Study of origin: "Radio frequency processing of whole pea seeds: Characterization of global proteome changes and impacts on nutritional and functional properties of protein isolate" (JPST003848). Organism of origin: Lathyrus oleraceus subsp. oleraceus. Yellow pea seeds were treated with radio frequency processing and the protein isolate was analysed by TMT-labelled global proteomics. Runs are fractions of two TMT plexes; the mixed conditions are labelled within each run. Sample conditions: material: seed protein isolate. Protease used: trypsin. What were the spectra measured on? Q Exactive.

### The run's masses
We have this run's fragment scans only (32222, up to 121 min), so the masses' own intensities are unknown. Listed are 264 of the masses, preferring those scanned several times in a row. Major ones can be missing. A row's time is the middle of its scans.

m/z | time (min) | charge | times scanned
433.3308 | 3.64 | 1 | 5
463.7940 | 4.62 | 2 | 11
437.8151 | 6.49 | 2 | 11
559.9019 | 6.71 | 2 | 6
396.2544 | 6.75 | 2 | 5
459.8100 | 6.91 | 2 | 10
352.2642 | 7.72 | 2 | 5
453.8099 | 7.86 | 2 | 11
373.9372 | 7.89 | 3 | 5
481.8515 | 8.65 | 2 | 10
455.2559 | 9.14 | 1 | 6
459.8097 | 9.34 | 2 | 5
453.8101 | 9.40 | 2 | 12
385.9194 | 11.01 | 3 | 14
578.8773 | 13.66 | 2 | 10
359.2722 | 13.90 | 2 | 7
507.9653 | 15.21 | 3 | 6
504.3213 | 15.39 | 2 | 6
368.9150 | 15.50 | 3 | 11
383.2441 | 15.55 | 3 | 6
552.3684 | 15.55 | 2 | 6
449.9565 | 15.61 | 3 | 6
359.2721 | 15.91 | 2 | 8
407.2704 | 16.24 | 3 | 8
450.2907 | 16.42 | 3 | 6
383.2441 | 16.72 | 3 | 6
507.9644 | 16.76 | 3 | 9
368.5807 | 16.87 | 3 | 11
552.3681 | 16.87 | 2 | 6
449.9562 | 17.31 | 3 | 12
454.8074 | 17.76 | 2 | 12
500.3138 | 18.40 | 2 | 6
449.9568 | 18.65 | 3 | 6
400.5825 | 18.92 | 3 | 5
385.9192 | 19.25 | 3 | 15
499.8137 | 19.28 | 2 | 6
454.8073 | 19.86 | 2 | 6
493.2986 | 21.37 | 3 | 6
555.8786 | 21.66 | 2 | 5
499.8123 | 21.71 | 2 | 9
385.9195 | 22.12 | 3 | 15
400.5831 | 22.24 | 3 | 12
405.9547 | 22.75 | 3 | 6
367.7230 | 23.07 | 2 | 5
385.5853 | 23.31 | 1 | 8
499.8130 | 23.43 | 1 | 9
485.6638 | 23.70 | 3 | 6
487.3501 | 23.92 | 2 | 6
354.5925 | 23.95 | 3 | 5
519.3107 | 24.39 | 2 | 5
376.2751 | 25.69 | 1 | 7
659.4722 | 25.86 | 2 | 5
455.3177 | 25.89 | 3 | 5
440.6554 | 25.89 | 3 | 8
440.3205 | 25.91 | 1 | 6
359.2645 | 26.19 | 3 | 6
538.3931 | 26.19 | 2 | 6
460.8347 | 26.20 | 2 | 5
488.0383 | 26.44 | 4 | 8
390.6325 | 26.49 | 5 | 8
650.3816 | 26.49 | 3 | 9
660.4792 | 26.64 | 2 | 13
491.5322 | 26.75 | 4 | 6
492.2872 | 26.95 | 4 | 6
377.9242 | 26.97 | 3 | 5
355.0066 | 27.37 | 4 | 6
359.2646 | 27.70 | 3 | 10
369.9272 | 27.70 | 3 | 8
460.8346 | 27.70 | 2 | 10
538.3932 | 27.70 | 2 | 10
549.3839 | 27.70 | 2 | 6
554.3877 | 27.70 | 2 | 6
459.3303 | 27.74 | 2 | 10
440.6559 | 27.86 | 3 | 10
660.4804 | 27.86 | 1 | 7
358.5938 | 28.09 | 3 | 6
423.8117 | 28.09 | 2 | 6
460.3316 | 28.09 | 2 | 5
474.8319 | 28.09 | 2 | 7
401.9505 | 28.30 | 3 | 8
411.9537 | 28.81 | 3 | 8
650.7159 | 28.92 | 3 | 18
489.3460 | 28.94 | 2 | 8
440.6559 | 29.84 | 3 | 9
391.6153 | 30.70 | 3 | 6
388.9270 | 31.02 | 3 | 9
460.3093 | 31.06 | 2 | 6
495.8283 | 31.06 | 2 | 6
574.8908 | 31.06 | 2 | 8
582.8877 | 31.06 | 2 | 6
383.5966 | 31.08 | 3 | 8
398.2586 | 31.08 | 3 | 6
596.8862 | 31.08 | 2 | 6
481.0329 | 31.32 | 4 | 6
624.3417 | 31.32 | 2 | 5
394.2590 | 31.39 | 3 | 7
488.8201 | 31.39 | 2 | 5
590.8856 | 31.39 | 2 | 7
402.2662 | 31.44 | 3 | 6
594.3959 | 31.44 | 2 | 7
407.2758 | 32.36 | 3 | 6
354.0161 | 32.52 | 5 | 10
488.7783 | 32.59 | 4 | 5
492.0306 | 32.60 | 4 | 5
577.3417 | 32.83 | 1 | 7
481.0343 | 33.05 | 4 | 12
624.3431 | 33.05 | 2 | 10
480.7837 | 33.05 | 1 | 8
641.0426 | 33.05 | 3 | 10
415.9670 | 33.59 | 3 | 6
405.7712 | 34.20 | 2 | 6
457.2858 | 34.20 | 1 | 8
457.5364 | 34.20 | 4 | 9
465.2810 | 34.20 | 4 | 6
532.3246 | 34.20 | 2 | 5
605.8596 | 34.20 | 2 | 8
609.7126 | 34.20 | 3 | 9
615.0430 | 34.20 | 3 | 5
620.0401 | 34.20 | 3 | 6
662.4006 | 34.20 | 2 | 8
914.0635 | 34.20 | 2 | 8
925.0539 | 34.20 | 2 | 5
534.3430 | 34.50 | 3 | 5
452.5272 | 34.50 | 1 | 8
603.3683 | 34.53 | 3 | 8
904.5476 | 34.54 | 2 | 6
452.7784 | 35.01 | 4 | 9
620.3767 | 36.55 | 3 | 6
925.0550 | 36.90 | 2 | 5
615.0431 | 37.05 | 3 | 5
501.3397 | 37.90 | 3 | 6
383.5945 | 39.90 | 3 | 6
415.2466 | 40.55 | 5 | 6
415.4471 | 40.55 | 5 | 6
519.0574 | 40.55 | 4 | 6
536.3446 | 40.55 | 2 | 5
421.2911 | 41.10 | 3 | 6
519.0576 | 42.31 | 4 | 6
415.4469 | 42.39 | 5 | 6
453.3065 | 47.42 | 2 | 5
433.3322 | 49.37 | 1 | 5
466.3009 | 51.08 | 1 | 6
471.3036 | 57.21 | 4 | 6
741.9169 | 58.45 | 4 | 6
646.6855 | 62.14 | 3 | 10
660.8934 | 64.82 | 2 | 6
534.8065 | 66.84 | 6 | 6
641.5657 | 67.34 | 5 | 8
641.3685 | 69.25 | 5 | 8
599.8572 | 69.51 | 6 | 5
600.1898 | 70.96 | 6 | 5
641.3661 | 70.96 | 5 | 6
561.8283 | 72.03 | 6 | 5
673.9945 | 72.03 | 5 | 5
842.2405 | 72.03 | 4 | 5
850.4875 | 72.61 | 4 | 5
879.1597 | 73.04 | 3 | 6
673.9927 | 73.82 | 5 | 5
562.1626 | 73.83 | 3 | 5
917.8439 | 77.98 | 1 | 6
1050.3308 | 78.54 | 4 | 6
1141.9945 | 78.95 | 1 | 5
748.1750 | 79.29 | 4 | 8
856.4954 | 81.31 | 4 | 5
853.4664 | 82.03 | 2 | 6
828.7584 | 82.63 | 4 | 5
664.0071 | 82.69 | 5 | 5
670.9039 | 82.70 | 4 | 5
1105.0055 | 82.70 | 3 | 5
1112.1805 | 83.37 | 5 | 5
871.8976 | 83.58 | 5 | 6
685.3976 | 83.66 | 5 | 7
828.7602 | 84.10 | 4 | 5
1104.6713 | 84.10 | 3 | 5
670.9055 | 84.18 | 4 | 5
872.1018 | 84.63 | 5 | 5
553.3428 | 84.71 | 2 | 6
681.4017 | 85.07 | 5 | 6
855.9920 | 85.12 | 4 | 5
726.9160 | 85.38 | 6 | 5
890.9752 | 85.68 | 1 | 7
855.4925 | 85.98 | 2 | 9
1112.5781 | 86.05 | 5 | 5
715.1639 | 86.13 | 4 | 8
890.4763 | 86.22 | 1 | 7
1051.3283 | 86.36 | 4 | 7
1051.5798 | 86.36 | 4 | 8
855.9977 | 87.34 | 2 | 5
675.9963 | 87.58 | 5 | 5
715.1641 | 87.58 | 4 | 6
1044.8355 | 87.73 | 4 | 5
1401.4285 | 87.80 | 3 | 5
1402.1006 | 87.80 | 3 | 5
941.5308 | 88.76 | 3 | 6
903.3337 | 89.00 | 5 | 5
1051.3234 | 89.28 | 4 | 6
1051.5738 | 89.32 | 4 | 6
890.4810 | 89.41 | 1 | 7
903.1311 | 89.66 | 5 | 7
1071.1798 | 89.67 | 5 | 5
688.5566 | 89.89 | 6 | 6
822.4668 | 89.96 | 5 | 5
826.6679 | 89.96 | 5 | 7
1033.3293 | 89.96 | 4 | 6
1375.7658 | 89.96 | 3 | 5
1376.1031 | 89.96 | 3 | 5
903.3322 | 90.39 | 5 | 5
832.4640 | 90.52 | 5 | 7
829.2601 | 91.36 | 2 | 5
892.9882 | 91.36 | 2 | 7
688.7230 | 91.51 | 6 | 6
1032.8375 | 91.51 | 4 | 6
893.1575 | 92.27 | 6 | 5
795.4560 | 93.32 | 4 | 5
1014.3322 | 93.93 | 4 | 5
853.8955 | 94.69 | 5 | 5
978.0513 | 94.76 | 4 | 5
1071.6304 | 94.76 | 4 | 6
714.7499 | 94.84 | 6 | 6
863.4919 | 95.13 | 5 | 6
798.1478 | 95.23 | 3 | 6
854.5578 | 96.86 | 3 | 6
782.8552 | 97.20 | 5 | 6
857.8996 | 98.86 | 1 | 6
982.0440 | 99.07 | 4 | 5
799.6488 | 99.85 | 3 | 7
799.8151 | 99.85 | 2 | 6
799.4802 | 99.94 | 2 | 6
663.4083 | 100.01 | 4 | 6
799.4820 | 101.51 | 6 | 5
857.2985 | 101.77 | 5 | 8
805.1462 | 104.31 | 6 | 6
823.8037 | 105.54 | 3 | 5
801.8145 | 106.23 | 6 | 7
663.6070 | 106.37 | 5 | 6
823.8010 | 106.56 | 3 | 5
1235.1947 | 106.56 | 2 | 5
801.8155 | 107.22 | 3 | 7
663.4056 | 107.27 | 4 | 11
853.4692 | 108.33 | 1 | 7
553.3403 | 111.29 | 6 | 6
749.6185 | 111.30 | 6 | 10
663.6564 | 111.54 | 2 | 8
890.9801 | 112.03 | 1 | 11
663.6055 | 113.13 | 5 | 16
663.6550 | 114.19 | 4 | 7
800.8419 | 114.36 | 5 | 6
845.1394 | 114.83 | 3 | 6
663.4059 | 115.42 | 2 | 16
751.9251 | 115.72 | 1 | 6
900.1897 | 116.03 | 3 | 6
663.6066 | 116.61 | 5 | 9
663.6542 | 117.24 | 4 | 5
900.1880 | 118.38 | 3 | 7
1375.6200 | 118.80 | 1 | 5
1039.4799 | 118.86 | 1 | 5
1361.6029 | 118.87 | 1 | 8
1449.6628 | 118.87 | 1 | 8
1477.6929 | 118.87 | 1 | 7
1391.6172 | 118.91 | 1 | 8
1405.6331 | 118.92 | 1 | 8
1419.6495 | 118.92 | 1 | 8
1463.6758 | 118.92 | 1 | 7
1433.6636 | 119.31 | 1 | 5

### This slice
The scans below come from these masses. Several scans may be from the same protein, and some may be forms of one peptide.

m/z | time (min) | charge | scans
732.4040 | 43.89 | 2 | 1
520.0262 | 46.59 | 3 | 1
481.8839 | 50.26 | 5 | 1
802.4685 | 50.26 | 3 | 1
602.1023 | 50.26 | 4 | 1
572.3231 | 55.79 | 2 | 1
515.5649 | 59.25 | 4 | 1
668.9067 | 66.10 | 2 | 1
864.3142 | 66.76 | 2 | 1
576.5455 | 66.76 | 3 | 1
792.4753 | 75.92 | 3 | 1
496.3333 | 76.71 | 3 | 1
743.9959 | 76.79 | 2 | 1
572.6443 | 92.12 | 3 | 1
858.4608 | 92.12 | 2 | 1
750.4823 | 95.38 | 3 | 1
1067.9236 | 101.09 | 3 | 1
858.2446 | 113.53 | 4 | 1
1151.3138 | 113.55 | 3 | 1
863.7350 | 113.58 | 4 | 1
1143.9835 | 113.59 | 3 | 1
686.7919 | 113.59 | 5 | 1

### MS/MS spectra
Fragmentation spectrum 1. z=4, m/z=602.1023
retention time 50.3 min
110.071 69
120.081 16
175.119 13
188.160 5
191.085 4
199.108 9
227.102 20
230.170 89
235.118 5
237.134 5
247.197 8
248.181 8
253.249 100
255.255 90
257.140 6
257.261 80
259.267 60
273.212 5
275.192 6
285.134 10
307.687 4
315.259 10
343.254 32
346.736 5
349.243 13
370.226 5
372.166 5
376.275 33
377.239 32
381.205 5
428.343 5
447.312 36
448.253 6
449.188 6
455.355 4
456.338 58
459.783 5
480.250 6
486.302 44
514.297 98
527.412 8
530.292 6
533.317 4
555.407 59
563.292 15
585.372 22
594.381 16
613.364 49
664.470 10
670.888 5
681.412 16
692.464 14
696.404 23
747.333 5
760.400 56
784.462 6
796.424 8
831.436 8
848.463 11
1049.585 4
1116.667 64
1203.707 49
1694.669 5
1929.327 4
ID: [TMT6plex]-IIVHPEFHSPVK[TMT6plex]PSGFR, probability 0.99
Source protein: Fe2OG dioxygenase domain-containing protein (KIW84_072556, A0A9D4VLA9)
Peak annotations: 230.170: intact tag, 110.071: immonium H, 1116.667: y8, 555.407: b3, 456.338: b2, 1203.707: y9, 343.254: b1, 120.081: immonium F, 563.292: y5, 692.464: b4, 175.119: y1, 848.463: y13-H2O++, 664.470: a4, 315.259: a1, 527.412: a3, 428.343: a2, 459.783: b6++, 346.736: b4++, 372.166: internal FHS, 670.888: y10++, 533.317: b7++

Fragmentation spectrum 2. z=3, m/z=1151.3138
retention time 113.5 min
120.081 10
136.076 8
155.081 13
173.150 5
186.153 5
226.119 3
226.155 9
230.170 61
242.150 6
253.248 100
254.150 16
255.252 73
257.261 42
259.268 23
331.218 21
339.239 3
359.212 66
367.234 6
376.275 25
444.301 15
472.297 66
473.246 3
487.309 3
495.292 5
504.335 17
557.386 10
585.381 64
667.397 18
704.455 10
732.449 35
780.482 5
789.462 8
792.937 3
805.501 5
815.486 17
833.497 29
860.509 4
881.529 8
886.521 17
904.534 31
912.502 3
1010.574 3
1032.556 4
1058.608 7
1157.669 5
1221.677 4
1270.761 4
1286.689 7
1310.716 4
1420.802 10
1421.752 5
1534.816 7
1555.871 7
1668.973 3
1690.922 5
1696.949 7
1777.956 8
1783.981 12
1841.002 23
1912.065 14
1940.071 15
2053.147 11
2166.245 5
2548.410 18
ID: unassigned

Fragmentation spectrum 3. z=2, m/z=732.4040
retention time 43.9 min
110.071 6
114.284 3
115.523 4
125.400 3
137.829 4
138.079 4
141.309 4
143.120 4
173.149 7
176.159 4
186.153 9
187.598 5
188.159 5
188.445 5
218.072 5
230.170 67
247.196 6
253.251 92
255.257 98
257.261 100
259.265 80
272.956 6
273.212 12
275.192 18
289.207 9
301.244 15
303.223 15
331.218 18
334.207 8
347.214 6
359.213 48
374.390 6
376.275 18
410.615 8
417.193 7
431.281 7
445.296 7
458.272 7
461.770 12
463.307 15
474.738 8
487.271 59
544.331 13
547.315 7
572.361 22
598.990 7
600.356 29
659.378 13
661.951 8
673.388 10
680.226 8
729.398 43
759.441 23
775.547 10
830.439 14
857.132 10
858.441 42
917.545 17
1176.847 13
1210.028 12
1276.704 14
ID: no confident match

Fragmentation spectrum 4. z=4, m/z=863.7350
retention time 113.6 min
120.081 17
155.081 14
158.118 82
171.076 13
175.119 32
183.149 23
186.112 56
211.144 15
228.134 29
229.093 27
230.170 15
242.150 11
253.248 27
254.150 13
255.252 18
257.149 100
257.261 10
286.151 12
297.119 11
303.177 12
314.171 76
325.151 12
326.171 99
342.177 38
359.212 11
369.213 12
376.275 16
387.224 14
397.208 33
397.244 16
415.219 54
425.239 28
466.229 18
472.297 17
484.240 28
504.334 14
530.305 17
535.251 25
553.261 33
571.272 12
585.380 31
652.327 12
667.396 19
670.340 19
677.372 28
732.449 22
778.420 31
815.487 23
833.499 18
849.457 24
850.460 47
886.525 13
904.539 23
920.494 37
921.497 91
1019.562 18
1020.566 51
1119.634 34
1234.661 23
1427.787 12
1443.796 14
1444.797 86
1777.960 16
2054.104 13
ID: [TMT6plex]-ELLFTAPGVLQYLSGVILFEETLYQK[TMT6plex] plus a sodium ion in place of a proton (+21.982 Da), site not determined, probability 0.40; else something else, probability 0.60
Source protein: a variant or close relative of Fructose-bisphosphate aldolase, cytoplasmic isozyme 2 (P46257), if the peptide is right
Peak annotations: 585.380: b3, 904.539: b6, 815.487: b5-H2O, 732.449: b4, 667.396: y3, 833.499: b5, 472.297: b2, 120.081: immonium F, 376.275: y1, 1777.960: y13, 230.170: intact tag, 504.334: y2, 2054.104: y15, 886.525: b6-H2O, 359.212: b1

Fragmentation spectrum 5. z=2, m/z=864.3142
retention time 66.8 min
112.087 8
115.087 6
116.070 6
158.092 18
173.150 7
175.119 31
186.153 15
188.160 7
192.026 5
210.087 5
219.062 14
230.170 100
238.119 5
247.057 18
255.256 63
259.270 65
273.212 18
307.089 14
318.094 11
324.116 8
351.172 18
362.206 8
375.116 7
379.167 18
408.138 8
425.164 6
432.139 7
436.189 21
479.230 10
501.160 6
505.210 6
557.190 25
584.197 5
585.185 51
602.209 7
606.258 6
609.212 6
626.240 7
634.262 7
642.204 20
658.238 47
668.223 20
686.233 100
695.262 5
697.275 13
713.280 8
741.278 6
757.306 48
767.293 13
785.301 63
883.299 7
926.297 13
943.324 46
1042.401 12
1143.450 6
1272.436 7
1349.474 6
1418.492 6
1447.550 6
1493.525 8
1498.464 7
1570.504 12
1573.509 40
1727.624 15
ID: [+229.1629]-C[+45.9877]GC[+45.9877]TVPC[+45.9877]AGGSTC[+45.9877]R, probability 0.90
Source protein: Uncharacterized protein (KIW84_034688, A0A9D5B4W5)
Peak annotations: 230.170: intact tag, 686.233: b4, 785.301: b5, 585.185: b3, 757.306: a5, 658.238: a4, 943.324: y9, 175.119: y1, 557.190: a3, 436.189: b2, 668.223: b4-H2O, 247.057: internal PC[+45.9877], 379.167: b1, 351.172: a1, 158.092: y1-NH3, 1727.624: prec, 219.062: internal PC[+45.9877]-CO, 307.089: y2-NH3, 926.297: y9-NH3, 697.275: y7, 767.293: b5-H2O, 1042.401: y10, 318.094: internal PC[+45.9877]A, 408.138: y3-NH3, 324.116: y2, 112.087: immonium R-NH3, 375.116: internal PC[+45.9877]AG, 432.139: internal PC[+45.9877]AGG, 626.240: y6, 1143.450: y11, 425.164: y3, 609.212: y6-NH3

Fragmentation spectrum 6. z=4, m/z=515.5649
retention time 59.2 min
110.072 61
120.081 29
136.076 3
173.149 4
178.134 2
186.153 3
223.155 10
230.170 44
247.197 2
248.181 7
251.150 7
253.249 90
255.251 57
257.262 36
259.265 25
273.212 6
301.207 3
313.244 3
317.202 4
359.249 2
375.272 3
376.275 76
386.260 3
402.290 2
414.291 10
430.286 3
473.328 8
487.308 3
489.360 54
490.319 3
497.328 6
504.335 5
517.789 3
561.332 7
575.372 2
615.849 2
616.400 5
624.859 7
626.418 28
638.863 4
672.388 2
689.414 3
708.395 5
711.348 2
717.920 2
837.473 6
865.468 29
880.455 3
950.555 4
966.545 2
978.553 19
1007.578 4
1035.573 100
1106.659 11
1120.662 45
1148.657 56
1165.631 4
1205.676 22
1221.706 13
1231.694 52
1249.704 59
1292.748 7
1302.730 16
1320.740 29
ID: [+229.1629]-C[+45.9877]K[+229.1629]ELGITALHIK[+229.1629], probability 0.90
Source protein: 40S ribosomal protein S14 (KIW84_015069, A0A9D5H085)
Peak annotations: 1035.573: b5, 376.275: y1, 110.072: immonium H, 1249.704: b7, 1148.657: b6, 489.360: y2, 1231.694: b7-H2O, 1120.662: a6, 230.170: intact tag, 1320.740: b8, 865.468: b3, 626.418: y3, 978.553: b4, 1302.730: b8-H2O, 1221.706: a7, 223.155: internal LH-CO, 1292.748: a8, 251.150: internal LH, 837.473: a3, 1007.578: a5, 950.555: a4, 487.308: internal K[+229.1629]E, 359.249: y1-NH3

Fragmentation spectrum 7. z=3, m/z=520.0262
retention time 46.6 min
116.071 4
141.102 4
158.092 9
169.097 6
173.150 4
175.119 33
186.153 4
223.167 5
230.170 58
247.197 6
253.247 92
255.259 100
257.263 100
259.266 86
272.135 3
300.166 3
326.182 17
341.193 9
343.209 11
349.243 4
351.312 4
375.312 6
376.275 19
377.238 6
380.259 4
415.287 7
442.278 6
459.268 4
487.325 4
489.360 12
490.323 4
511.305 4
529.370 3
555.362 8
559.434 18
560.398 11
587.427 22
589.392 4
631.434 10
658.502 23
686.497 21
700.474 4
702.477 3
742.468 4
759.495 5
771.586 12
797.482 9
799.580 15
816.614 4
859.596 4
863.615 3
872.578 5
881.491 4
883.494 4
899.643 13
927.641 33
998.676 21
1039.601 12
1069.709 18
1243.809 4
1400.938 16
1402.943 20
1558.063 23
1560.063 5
ID: [TMT6plex]-K[TMT6plex]VLNRIK[TMT6plex], probability 0.45; else [TMT6plex]-K[TMT6plex]VLNRLK[TMT6plex], probability 0.45
These differ only by I and L, which have the same mass.
Source protein: Protein trichome birefringence-like 39 (KIW84_057601, Q3LSN2)
Peak annotations for the first candidate: 230.170: intact tag, 658.502: a2, 587.427: b1, 686.497: b2, 376.275: y1, 559.434: a1, 799.580: b3, 771.586: a3, 489.360: y2, 759.495: y4, 872.578: y5, 380.259: y4++

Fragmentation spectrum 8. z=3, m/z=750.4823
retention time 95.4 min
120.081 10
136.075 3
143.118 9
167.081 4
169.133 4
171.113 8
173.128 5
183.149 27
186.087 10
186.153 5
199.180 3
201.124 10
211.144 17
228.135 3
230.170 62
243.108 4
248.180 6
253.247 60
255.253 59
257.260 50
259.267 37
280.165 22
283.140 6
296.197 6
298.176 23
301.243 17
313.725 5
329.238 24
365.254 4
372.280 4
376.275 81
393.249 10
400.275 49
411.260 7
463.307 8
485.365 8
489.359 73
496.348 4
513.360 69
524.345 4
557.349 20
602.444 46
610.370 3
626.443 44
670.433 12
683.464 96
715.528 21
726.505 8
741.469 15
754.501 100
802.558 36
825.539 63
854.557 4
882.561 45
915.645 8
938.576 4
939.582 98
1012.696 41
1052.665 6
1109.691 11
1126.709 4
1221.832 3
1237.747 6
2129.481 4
ID: [TMT6plex]-VAILGAAGGIGQPLSLLLK[TMT6plex], probability 0.99
Source protein: Malate dehydrogenase (KIW84_072697, A0A9D4VM74)
Peak annotations: 754.501: b6, 939.582: b9, 683.464: b5, 376.275: y1, 489.359: y2, 513.360: b3, 825.539: b7, 230.170: intact tag, 400.275: b2, 602.444: y3, 882.561: b8, 626.443: b4, 1012.696: y7, 802.558: y5, 183.149: internal PL-CO, 329.238: b1, 298.176: internal PLS, 280.165: internal PLS-H2O, 715.528: y4, 211.144: internal PL, 301.243: a1, 1109.691: b11, 201.124: internal LS, 186.087: internal GQ, 143.118: internal LG-CO, 485.365: a3, 726.505: a6, 915.645: y6, 171.113: internal LG, 411.260: internal PLSL, 1052.665: b10, 1237.747: b12, 283.140: internal GQP, 173.128: internal LS-CO, 524.345: internal PLSLL, 372.280: a2, 228.135: internal GGI

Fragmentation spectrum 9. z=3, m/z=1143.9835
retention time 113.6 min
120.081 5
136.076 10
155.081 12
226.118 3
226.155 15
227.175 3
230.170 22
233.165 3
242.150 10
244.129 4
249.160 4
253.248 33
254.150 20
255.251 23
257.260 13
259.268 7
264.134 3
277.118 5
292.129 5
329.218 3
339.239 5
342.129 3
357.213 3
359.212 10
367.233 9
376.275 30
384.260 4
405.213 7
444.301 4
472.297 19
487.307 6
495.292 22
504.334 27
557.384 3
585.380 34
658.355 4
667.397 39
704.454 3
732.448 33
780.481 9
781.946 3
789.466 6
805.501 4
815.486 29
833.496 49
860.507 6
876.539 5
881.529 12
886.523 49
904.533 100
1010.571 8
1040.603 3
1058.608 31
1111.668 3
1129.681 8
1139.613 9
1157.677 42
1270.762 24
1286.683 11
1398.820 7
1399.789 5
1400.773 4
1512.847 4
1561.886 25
ID: [TMT6plex]-ELLFTAPGVLQYLSGVILFEETLYQK[TMT6plex], probability 0.99
Source protein: a variant or close relative of Fructose-bisphosphate aldolase, cytoplasmic isozyme 2 (P46257)
Peak annotations: 904.533: b6, 833.496: b5, 886.523: b6-H2O, 1157.677: b9, 667.397: y3, 585.380: b3, 732.448: b4, 1058.608: b8, 376.275: y1, 815.486: b5-H2O, 504.334: y2, 1561.886: b12, 1270.762: b10, 495.292: internal PGVLQ, 230.170: intact tag, 254.150: internal PGV, 472.297: b2, 881.529: y5, 155.081: internal PG, 1286.683: y8, 359.212: b1, 242.150: internal LQ, 136.076: immonium Y, 367.233: internal PGVL, 1139.613: y7, 780.481: y4, 1010.571: y6, 1129.681: a9, 1398.820: b11, 405.213: internal LQY, 487.307: y2-NH3, 876.539: a6, 277.118: internal FE, 120.081: immonium F, 292.129: internal QY, 658.355: internal PGVLQY, 1512.847: y10, 244.129: internal SGV, 805.501: a5, 444.301: a2, 1040.603: b8-H2O, 357.213: internal LSGV, 264.134: internal QY-CO, 557.384: a3, 704.454: a4, 226.118: internal APG, 227.175: internal LL

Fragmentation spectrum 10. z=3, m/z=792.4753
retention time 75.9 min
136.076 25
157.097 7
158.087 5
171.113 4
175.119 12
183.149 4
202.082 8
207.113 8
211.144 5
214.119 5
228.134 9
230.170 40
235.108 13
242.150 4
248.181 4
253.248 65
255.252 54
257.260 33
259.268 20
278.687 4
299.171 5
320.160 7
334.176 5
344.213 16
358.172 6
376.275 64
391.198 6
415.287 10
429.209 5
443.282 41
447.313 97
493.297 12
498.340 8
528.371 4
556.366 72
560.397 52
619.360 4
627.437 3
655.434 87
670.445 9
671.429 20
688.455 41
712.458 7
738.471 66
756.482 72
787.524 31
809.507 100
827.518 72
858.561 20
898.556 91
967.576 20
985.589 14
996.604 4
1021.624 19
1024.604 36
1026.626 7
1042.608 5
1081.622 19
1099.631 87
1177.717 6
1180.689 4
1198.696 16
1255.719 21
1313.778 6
ID: [TMT6plex]-NVLVTAASGGVGVYAVQLAK[TMT6plex], probability 0.99
Source protein: Enoyl reductase (ER) domain-containing protein (KIW84_074707, A0A9D5A093)
Peak annotations: 809.507: b6-H2O, 447.313: y2, 898.556: b7, 655.434: b4, 1099.631: b10, 556.366: b3, 756.482: b5, 827.518: b6, 738.471: b5-H2O, 376.275: y1, 560.397: y3, 688.455: y4, 443.282: b2, 230.170: intact tag, 1024.604: b9-H2O, 787.524: y5, 136.076: immonium Y, 1255.719: b12, 858.561: y6, 671.429: y4-NH3, 967.576: b8-H2O, 1081.622: b10-H2O, 1021.624: y7, 344.213: b1, 1198.696: b11, 985.589: b8, 235.108: internal YA, 415.287: a2, 670.445: y4-H2O, 228.134: internal VQ, 202.082: internal SGG, 207.113: internal YA-CO, 320.160: internal GVY, 157.097: internal GV, 1177.717: y9, 391.198: internal GVYA, 299.171: internal AVQ, 334.176: internal VYA, 214.119: internal GGV, 1042.608: b9, 242.150: internal QL, 1180.689: b11-H2O, 171.113: internal AV, 528.371: a3, 627.437: a4

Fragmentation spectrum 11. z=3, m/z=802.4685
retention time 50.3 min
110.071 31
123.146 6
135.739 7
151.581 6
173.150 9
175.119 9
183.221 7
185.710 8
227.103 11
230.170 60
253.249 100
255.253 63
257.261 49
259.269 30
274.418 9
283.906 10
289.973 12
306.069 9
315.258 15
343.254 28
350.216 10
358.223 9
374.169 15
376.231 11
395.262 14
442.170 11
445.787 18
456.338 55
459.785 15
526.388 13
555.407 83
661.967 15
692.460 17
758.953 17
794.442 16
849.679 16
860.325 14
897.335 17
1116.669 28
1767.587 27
Same neutral mass as scan 1, at another charge and at about the same time. Shared peaks include scan 1's b1, b2, b3, b4, b6++, y1 and y8.
ID: [TMT6plex]-IIVHPEFHSPVK[TMT6plex]PSGFR, probability 0.99
Source protein: Fe2OG dioxygenase domain-containing protein (KIW84_072556, A0A9D4VLA9)
Peak annotations: 555.407: b3, 230.170: intact tag, 456.338: b2, 110.071: immonium H, 1116.669: y8, 343.254: b1, 692.460: b4, 315.258: a1, 459.785: b6++, 374.169: internal PEF, 395.262: b5++, 350.216: internal IVH, 175.119: y1

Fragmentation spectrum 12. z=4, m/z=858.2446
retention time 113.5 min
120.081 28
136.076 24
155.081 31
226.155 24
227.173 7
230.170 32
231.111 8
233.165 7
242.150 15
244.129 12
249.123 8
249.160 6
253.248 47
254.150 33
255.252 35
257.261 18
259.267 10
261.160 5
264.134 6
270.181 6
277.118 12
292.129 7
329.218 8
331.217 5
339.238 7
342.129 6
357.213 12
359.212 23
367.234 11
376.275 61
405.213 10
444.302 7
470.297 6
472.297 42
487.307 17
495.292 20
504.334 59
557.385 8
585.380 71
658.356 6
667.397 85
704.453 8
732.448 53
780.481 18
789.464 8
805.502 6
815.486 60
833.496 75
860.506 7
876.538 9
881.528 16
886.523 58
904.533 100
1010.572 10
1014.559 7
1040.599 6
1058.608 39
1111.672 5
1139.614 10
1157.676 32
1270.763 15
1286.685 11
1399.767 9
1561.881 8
Same neutral mass as scan 9, in a different charge state and at about the same time. The peaks in common include that scan's y1, y2, y3, y4, y5, y6, y7 and y8.
ID: [TMT6plex]-ELLFTAPGVLQYLSGVILFEETLYQK[TMT6plex], probability 0.99
Source protein: a variant or close relative of Fructose-bisphosphate aldolase, cytoplasmic isozyme 2 (P46257)
Peak annotations: 904.533: b6, 667.397: y3, 833.496: b5, 585.380: b3, 376.275: y1, 815.486: b5-H2O, 504.334: y2, 886.523: b6-H2O, 732.448: b4, 472.297: b2, 1058.608: b8, 254.150: internal PGV, 230.170: intact tag, 1157.676: b9, 155.081: internal PG, 120.081: immonium F, 136.076: immonium Y, 359.212: b1, 495.292: internal PGVLQ, 780.481: y4, 487.307: y2-NH3, 881.528: y5, 242.150: internal LQ, 1270.763: b10, 277.118: internal FE, 244.129: internal SGV, 357.213: internal LSGV, 367.234: internal PGVL, 1286.685: y8, 1010.572: y6, 1139.614: y7, 405.213: internal LQY, 876.538: a6, 1399.767: y9, 231.111: internal FT-H2O, 1561.881: b12, 704.453: a4, 557.385: a3, 249.123: internal FT, 292.129: internal QY, 227.173: internal LL, 233.165: internal LF-CO, 444.302: a2, 270.181: internal GVL, 658.356: internal PGVLQY, 264.134: internal QY-CO, 1040.599: b8-H2O, 805.502: a5, 261.160: internal LF, 331.217: a1

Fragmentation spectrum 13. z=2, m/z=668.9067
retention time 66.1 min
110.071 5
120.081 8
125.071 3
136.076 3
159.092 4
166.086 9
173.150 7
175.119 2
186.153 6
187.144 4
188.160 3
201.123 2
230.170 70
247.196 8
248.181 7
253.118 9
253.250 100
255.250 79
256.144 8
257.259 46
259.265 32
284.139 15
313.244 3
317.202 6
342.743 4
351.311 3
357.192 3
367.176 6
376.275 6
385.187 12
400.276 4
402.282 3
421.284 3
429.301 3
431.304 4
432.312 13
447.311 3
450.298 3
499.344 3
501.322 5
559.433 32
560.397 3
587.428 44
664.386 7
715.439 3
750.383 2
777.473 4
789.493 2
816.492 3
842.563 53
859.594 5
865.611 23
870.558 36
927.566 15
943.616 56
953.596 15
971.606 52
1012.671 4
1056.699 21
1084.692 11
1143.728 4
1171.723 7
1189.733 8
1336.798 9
ID: [TMT6plex]-K[TMT6plex]PWTLSF, probability 0.95
Source protein: Fructose-bisphosphate aldolase, cytoplasmic isozyme 2 (P46257)
Peak annotations: 230.170: intact tag, 943.616: a4, 842.563: a3, 971.606: b4, 587.428: b1, 870.558: b3, 559.433: a1, 1056.699: a5, 953.596: b4-H2O, 385.187: internal PWT, 1084.692: b5, 166.086: y1, 253.118: y2, 1336.798: prec, 120.081: immonium F, 1171.723: b6, 367.176: internal PWT-H2O, 159.092: immonium W, 1143.728: a6, 750.383: y6

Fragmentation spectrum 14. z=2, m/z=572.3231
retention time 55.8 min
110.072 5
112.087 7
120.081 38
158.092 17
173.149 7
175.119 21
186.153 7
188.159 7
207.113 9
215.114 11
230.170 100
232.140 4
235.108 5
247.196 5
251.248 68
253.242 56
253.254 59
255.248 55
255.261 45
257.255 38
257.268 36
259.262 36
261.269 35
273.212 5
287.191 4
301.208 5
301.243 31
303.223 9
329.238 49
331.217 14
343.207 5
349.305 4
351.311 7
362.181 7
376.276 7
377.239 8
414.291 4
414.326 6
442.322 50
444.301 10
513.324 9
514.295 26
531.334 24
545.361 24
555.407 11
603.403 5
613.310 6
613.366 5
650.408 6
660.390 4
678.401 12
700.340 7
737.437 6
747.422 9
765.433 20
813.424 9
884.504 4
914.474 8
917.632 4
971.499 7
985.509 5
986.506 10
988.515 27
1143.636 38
ID: [TMT6plex]-TLSFSFGR, probability 0.99
Source protein: Fructose-bisphosphate aldolase, cytoplasmic isozyme 2 (P46257)
Peak annotations: 230.170: intact tag, 1143.636: prec, 120.081: immonium F, 531.334: b3, 175.119: y1, 765.433: b5, 158.092: y1-NH3, 331.217: b1, 678.401: b4, 215.114: y2-NH3, 444.301: b2, 813.424: y7, 747.422: b5-H2O, 513.324: b3-H2O, 303.223: a1, 112.087: immonium R-NH3, 362.181: y3-NH3, 700.340: y6, 613.310: y5, 650.408: a4, 737.437: a5, 660.390: b4-H2O, 232.140: y2

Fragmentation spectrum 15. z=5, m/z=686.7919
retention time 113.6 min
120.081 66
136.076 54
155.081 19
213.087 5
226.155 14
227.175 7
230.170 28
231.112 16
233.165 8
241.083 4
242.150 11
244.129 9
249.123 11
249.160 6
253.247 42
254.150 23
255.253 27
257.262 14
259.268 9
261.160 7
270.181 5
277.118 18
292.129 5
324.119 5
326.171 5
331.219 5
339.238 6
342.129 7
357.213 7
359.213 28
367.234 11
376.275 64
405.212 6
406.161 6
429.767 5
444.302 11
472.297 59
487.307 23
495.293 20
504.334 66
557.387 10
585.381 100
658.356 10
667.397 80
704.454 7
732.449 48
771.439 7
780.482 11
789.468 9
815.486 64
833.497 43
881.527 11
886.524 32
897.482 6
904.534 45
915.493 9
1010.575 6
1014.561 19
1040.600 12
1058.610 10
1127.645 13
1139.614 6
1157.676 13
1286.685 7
Same neutral mass as scan 9, at another charge and at about the same time. The peaks in common include that scan's y1, y2, y3, y4, y5, y6, y7 and y8.
ID: [TMT6plex]-ELLFTAPGVLQYLSGVILFEETLYQK[TMT6plex], probability 0.99
Source protein: a variant or close relative of Fructose-bisphosphate aldolase, cytoplasmic isozyme 2 (P46257)
Peak annotations: 585.381: b3, 667.397: y3, 120.081: immonium F, 504.334: y2, 376.275: y1, 815.486: b5-H2O, 472.297: b2, 136.076: immonium Y, 732.449: b4, 904.534: b6, 833.497: b5, 886.524: b6-H2O, 359.213: b1, 230.170: intact tag, 254.150: internal PGV, 487.307: y2-NH3, 495.293: internal PGVLQ, 155.081: internal PG, 277.118: internal FE, 231.112: internal FT-H2O, 1157.676: b9, 1040.600: b8-H2O, 881.527: y5, 249.123: internal FT, 242.150: internal LQ, 780.482: y4, 367.234: internal PGVL, 444.302: a2, 658.356: internal PGVLQY, 1058.610: b8, 557.387: a3, 244.129: internal SGV, 233.165: internal LF-CO, 261.160: internal LF, 227.175: internal LL, 704.454: a4, 357.213: internal LSGV, 1286.685: y8, 405.212: internal LQY, 406.161: internal FEE, 1139.614: y7, 1010.575: y6, 331.219: a1, 292.129: internal QY, 270.181: internal GVL

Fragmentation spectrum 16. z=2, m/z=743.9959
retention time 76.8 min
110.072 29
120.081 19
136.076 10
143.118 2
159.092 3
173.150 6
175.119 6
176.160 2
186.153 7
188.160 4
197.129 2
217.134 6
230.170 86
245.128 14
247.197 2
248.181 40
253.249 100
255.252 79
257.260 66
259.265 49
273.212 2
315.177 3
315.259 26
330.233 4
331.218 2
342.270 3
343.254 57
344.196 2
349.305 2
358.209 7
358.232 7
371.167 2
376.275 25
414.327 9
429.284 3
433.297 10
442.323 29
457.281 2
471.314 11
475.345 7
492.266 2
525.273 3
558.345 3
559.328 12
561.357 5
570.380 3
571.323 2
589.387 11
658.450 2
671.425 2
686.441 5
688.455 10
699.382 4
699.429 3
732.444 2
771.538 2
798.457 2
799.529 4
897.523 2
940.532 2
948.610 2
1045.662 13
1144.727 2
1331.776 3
ID: [TMT6plex]-LVPFIVNVK[TMT6plex], probability 0.99
Source protein: Enoyl reductase (ER) domain-containing protein (KIW84_074707, A0A9D5A093)
Peak annotations: 230.170: intact tag, 343.254: b1, 442.323: b2, 315.259: a1, 376.275: y1, 120.081: immonium F, 1045.662: y7, 589.387: y3, 688.455: y4, 414.327: a2, 475.345: y2, 686.441: b4, 799.529: b5, 1144.727: y8, 771.538: a5, 658.450: a4, 948.610: y6, 671.425: y4-NH3, 571.323: internal PFIVN, 344.196: internal VPF, 457.281: internal VPFI

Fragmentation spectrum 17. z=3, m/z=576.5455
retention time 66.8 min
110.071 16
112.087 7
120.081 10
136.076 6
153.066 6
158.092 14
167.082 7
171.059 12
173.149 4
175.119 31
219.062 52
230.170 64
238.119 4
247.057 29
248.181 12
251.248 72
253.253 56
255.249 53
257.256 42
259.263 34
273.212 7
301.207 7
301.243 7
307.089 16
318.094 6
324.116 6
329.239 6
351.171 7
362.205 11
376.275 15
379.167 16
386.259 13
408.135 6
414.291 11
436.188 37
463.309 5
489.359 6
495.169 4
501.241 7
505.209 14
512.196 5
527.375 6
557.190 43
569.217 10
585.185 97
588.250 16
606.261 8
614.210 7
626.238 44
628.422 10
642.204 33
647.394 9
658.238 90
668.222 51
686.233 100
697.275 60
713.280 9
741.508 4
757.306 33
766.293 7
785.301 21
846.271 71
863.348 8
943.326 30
Same neutral mass as scan 5, in a different charge state and at about the same time. The peaks in common include scan 5's b3, b4, b5, y1, y2, y6, y7 and y9.
ID: [+229.1629]-C[+45.9877]GC[+45.9877]TVPC[+45.9877]AGGSTC[+45.9877]R, probability 0.90
Source protein: Uncharacterized protein (KIW84_034688, A0A9D5B4W5)
Peak annotations: 686.233: b4, 585.185: b3, 658.238: a4, 846.271: y8, 230.170: intact tag, 697.275: y7, 219.062: internal PC[+45.9877]-CO, 668.222: b4-H2O, 626.238: y6, 557.190: a3, 436.188: b2, 757.306: a5, 175.119: y1, 943.326: y9, 247.057: internal PC[+45.9877], 785.301: b5, 379.167: b1, 307.089: y2-NH3, 158.092: y1-NH3, 569.217: y5, 351.171: a1, 112.087: immonium R-NH3, 324.116: y2, 318.094: internal PC[+45.9877]A, 408.135: y3-NH3, 512.196: y4, 495.169: y4-NH3

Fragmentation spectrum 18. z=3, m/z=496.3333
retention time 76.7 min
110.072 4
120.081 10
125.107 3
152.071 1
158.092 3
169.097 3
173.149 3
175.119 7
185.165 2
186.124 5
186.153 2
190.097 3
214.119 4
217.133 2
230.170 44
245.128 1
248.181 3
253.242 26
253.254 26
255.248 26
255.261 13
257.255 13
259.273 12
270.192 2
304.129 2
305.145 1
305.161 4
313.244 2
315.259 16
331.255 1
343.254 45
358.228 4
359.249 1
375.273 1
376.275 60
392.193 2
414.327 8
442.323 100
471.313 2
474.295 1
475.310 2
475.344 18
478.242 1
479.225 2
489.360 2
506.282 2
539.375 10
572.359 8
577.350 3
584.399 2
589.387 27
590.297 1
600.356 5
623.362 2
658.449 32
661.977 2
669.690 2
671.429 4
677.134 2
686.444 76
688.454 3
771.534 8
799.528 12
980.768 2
Same neutral mass as scan 16, in a different charge state and at about the same time. Recurring here: that scan's b1, b2, b4, b5, y1, y2, y3 and y4.
ID: [TMT6plex]-LVPFIVNVK[TMT6plex], probability 0.99
Source protein: Enoyl reductase (ER) domain-containing protein (KIW84_074707, A0A9D5A093)
Peak annotations: 442.323: b2, 686.444: b4, 376.275: y1, 343.254: b1, 230.170: intact tag, 658.449: a4, 589.387: y3, 475.344: y2, 315.259: a1, 799.528: b5, 120.081: immonium F, 539.375: b3, 771.534: a5, 414.327: a2, 572.359: y3-NH3, 186.124: internal VN-CO, 671.429: y4-NH3, 214.119: internal VN, 688.454: y4, 217.133: internal PF-CO, 359.249: y1-NH3, 245.128: internal PF

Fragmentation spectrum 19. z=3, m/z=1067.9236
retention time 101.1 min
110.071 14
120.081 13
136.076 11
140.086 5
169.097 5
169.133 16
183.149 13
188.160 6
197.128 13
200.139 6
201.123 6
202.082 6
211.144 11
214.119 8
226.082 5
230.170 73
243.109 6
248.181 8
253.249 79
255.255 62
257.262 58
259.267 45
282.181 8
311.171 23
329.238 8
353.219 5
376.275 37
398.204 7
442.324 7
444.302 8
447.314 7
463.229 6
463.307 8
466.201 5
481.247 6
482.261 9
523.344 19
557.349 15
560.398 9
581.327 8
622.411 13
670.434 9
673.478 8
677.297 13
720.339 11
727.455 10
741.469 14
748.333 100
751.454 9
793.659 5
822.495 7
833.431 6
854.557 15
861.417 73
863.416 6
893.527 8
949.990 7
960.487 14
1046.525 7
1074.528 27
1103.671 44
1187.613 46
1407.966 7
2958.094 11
ID: [+229.1629]-SC[+45.9877]PNAIVNLISNPVNSTVPIAAEVFK[+229.1629], probability 0.90
Source protein: Malate dehydrogenase (KIW84_072697, A0A9D4VM74)
Peak annotations: 748.333: b5, 230.170: intact tag, 861.417: b6, 1187.613: b9, 1103.671: y8, 376.275: y1, 1074.528: b8, 311.171: internal NPV, 523.344: y2, 960.487: b7, 120.081: immonium F, 622.411: y3, 677.297: b4, 720.339: a5, 482.261: internal PIAAE, 751.454: y4, 893.527: y6, 282.181: internal PIA, 581.327: internal PIAAEV, 822.495: y5, 398.204: internal SNPV, 466.201: b2, 353.219: internal PIAA

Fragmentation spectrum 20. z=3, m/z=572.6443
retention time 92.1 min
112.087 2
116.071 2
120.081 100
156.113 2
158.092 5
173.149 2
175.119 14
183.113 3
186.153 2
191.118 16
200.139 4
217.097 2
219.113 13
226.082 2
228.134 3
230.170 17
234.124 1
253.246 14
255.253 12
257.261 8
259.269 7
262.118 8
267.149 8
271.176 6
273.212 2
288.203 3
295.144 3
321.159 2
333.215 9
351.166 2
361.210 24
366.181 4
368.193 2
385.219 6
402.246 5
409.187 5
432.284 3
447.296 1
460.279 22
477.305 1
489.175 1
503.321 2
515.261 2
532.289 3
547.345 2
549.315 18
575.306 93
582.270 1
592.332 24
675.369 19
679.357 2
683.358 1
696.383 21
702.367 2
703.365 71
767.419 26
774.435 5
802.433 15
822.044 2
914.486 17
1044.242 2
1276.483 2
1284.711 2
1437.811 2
ID: [TMT6plex]-MVDQVFAFFNLR, probability 0.99
Source protein: Fe2OG dioxygenase domain-containing protein (KIW84_072556, A0A9D4VLA9)
Peak annotations: 120.081: immonium F, 575.306: b3, 703.365: b4, 767.419: y6, 361.210: b1, 460.279: b2, 696.383: y5, 675.369: a4, 549.315: y4, 914.486: y7, 230.170: intact tag, 191.118: internal FA-CO, 802.433: b5, 175.119: y1, 219.113: internal FA, 333.215: a1, 262.118: internal FN, 267.149: internal FF-CO, 271.176: y2-NH3, 385.219: y3-NH3, 774.435: a5, 158.092: y1-NH3, 409.187: internal FFN, 402.246: y3, 200.139: internal QV-CO, 366.181: internal FAF, 432.284: a2, 295.144: internal FF, 532.289: y4-NH3, 228.134: internal QV, 288.203: y2, 679.357: y5-NH3, 112.087: immonium R-NH3, 234.124: internal FN-CO

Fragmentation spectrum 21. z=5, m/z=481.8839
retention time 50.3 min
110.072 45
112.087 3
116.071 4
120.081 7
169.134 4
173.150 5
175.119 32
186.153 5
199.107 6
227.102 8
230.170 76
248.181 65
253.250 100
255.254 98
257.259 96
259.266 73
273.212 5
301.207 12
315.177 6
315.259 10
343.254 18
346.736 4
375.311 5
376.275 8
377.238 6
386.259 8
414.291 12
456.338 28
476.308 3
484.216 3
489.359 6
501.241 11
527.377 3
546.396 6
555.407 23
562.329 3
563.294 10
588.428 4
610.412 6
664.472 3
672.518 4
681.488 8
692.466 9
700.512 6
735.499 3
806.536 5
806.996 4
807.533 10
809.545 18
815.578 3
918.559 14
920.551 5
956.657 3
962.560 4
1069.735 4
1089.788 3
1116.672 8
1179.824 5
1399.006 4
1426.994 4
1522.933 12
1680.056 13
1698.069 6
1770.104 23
The same neutral mass as scan 11, at another charge and at about the same time. Recurring here: scan 11's b1, b2, b3, b4, y1 and y8.
ID: [TMT6plex]-IIVHPEFHSPVK[TMT6plex]PSGFR, probability 0.99
Source protein: Fe2OG dioxygenase domain-containing protein (KIW84_072556, A0A9D4VLA9)
Peak annotations: 230.170: intact tag, 110.072: immonium H, 175.119: y1, 456.338: b2, 555.407: b3, 343.254: b1, 918.559: b6, 563.294: y5, 315.259: a1, 692.466: b4, 1116.672: y8, 386.259: b5-H2O++, 120.081: immonium F, 920.551: y6, 346.736: b4++, 112.087: immonium R-NH3, 664.472: a4

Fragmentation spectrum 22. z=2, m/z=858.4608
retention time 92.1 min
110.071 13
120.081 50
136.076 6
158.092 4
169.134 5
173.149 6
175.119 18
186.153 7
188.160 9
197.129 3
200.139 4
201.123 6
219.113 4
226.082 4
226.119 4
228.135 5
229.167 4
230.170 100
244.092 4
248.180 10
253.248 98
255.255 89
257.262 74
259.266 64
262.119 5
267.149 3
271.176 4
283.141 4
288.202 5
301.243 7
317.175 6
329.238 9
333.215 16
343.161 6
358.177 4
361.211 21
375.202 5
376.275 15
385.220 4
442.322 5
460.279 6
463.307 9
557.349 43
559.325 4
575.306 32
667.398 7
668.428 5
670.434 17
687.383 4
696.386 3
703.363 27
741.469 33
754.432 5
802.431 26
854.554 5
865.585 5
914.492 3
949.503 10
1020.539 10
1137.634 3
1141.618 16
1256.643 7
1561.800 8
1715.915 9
Same neutral mass as scan 20, at another charge and at about the same time. Shared peaks include that scan's b2, b3, b4, b5, y1, y2, y5 and y7.
ID: [TMT6plex]-MVDQVFAFFNLR, probability 0.99
Source protein: Fe2OG dioxygenase domain-containing protein (KIW84_072556, A0A9D4VLA9)
Peak annotations: 230.170: intact tag, 120.081: immonium F, 575.306: b3, 703.363: b4, 802.431: b5, 361.211: b1, 175.119: y1, 333.215: a1, 1141.618: y9, 1020.539: b7, 949.503: b6, 1715.915: prec, 1256.643: y10, 343.161: internal VDQ, 460.279: b2, 375.202: internal QVF, 288.202: y2, 271.176: y2-NH3, 158.092: y1-NH3, 385.220: y3-NH3, 696.386: y5, 914.492: y7

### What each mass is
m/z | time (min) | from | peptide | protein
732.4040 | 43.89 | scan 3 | unknown | -
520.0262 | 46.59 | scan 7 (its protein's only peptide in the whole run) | [TMT6plex]-K[TMT6plex]VLNRIK[TMT6plex] (I or L uncertain) | Protein trichome birefringence-like 39 (Q3LSN2) (rests on one peptide)
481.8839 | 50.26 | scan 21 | [TMT6plex]-IIVHPEFHSPVK[TMT6plex]PSGFR | Fe2OG dioxygenase domain-containing protein (A0A9D4VLA9)
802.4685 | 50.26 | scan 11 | [TMT6plex]-IIVHPEFHSPVK[TMT6plex]PSGFR | Fe2OG dioxygenase domain-containing protein (A0A9D4VLA9)
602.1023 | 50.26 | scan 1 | [TMT6plex]-IIVHPEFHSPVK[TMT6plex]PSGFR | Fe2OG dioxygenase domain-containing protein (A0A9D4VLA9)
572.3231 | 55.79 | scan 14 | [TMT6plex]-TLSFSFGR | Fructose-bisphosphate aldolase, cytoplasmic isozyme 2 (P46257)
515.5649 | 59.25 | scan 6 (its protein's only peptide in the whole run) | [+229.1629]-C[+45.9877]K[+229.1629]ELGITALHIK[+229.1629] | 40S ribosomal protein S14 (A0A9D5H085) (rests on one peptide)
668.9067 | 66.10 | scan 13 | [TMT6plex]-K[TMT6plex]PWTLSF | Fructose-bisphosphate aldolase, cytoplasmic isozyme 2 (P46257)
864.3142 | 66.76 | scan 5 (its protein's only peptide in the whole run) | [+229.1629]-C[+45.9877]GC[+45.9877]TVPC[+45.9877]AGGSTC[+45.9877]R | Uncharacterized protein (A0A9D5B4W5) (rests on one peptide)
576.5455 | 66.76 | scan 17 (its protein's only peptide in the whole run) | [+229.1629]-C[+45.9877]GC[+45.9877]TVPC[+45.9877]AGGSTC[+45.9877]R | Uncharacterized protein (A0A9D5B4W5) (rests on one peptide)
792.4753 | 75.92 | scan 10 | [TMT6plex]-NVLVTAASGGVGVYAVQLAK[TMT6plex] | Enoyl reductase (ER) domain-containing protein (A0A9D5A093)
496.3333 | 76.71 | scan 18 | [TMT6plex]-LVPFIVNVK[TMT6plex] | Enoyl reductase (ER) domain-containing protein (A0A9D5A093)
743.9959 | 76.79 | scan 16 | [TMT6plex]-LVPFIVNVK[TMT6plex] | Enoyl reductase (ER) domain-containing protein (A0A9D5A093)
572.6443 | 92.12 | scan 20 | [TMT6plex]-MVDQVFAFFNLR | Fe2OG dioxygenase domain-containing protein (A0A9D4VLA9)
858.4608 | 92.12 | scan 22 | [TMT6plex]-MVDQVFAFFNLR | Fe2OG dioxygenase domain-containing protein (A0A9D4VLA9)
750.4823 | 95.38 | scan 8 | [TMT6plex]-VAILGAAGGIGQPLSLLLK[TMT6plex] | Malate dehydrogenase (A0A9D4VM74)
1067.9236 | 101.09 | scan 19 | [+229.1629]-SC[+45.9877]PNAIVNLISNPVNSTVPIAAEVFK[+229.1629] | Malate dehydrogenase (A0A9D4VM74)
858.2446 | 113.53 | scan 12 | [TMT6plex]-ELLFTAPGVLQYLSGVILFEETLYQK[TMT6plex] | a variant or close relative of Fructose-bisphosphate aldolase, cytoplasmic isozyme 2 (P46257)
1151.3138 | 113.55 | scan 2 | unknown | -
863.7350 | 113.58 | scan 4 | [TMT6plex]-ELLFTAPGVLQYLSGVILFEETLYQK[TMT6plex] with a sodium ion in place of a proton (+21.982 Da) (unlocalised) (only a guess) | a variant or close relative of Fructose-bisphosphate aldolase, cytoplasmic isozyme 2 (P46257), if the peptide is right
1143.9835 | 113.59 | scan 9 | [TMT6plex]-ELLFTAPGVLQYLSGVILFEETLYQK[TMT6plex] | a variant or close relative of Fructose-bisphosphate aldolase, cytoplasmic isozyme 2 (P46257)
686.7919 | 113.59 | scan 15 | [TMT6plex]-ELLFTAPGVLQYLSGVILFEETLYQK[TMT6plex] | a variant or close relative of Fructose-bisphosphate aldolase, cytoplasmic isozyme 2 (P46257)

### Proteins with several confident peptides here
- Scans 1, 11, 20, 21 and 22: 2 peptides of Fe2OG dioxygenase domain-containing protein (KIW84_072556, A0A9D4VLA9). These scans cover residues 111-122 and 160-176 of its 366 residues.
- Scans 8 and 19: 2 peptides of Malate dehydrogenase (KIW84_072697, A0A9D4VM74). These scans cover residues 47-65 and 151-176 of its 387 residues.
- Scans 9, 12, 13, 14 and 15: 3 peptides of Fructose-bisphosphate aldolase, cytoplasmic isozyme 2 (P46257) or of its close relatives. Scan 4 may belong here too.
- Scans 10, 16 and 18: 2 peptides of Enoyl reductase (ER) domain-containing protein (KIW84_074707, A0A9D5A093). These scans cover residues 159-178 and 273-281 of its 330 residues.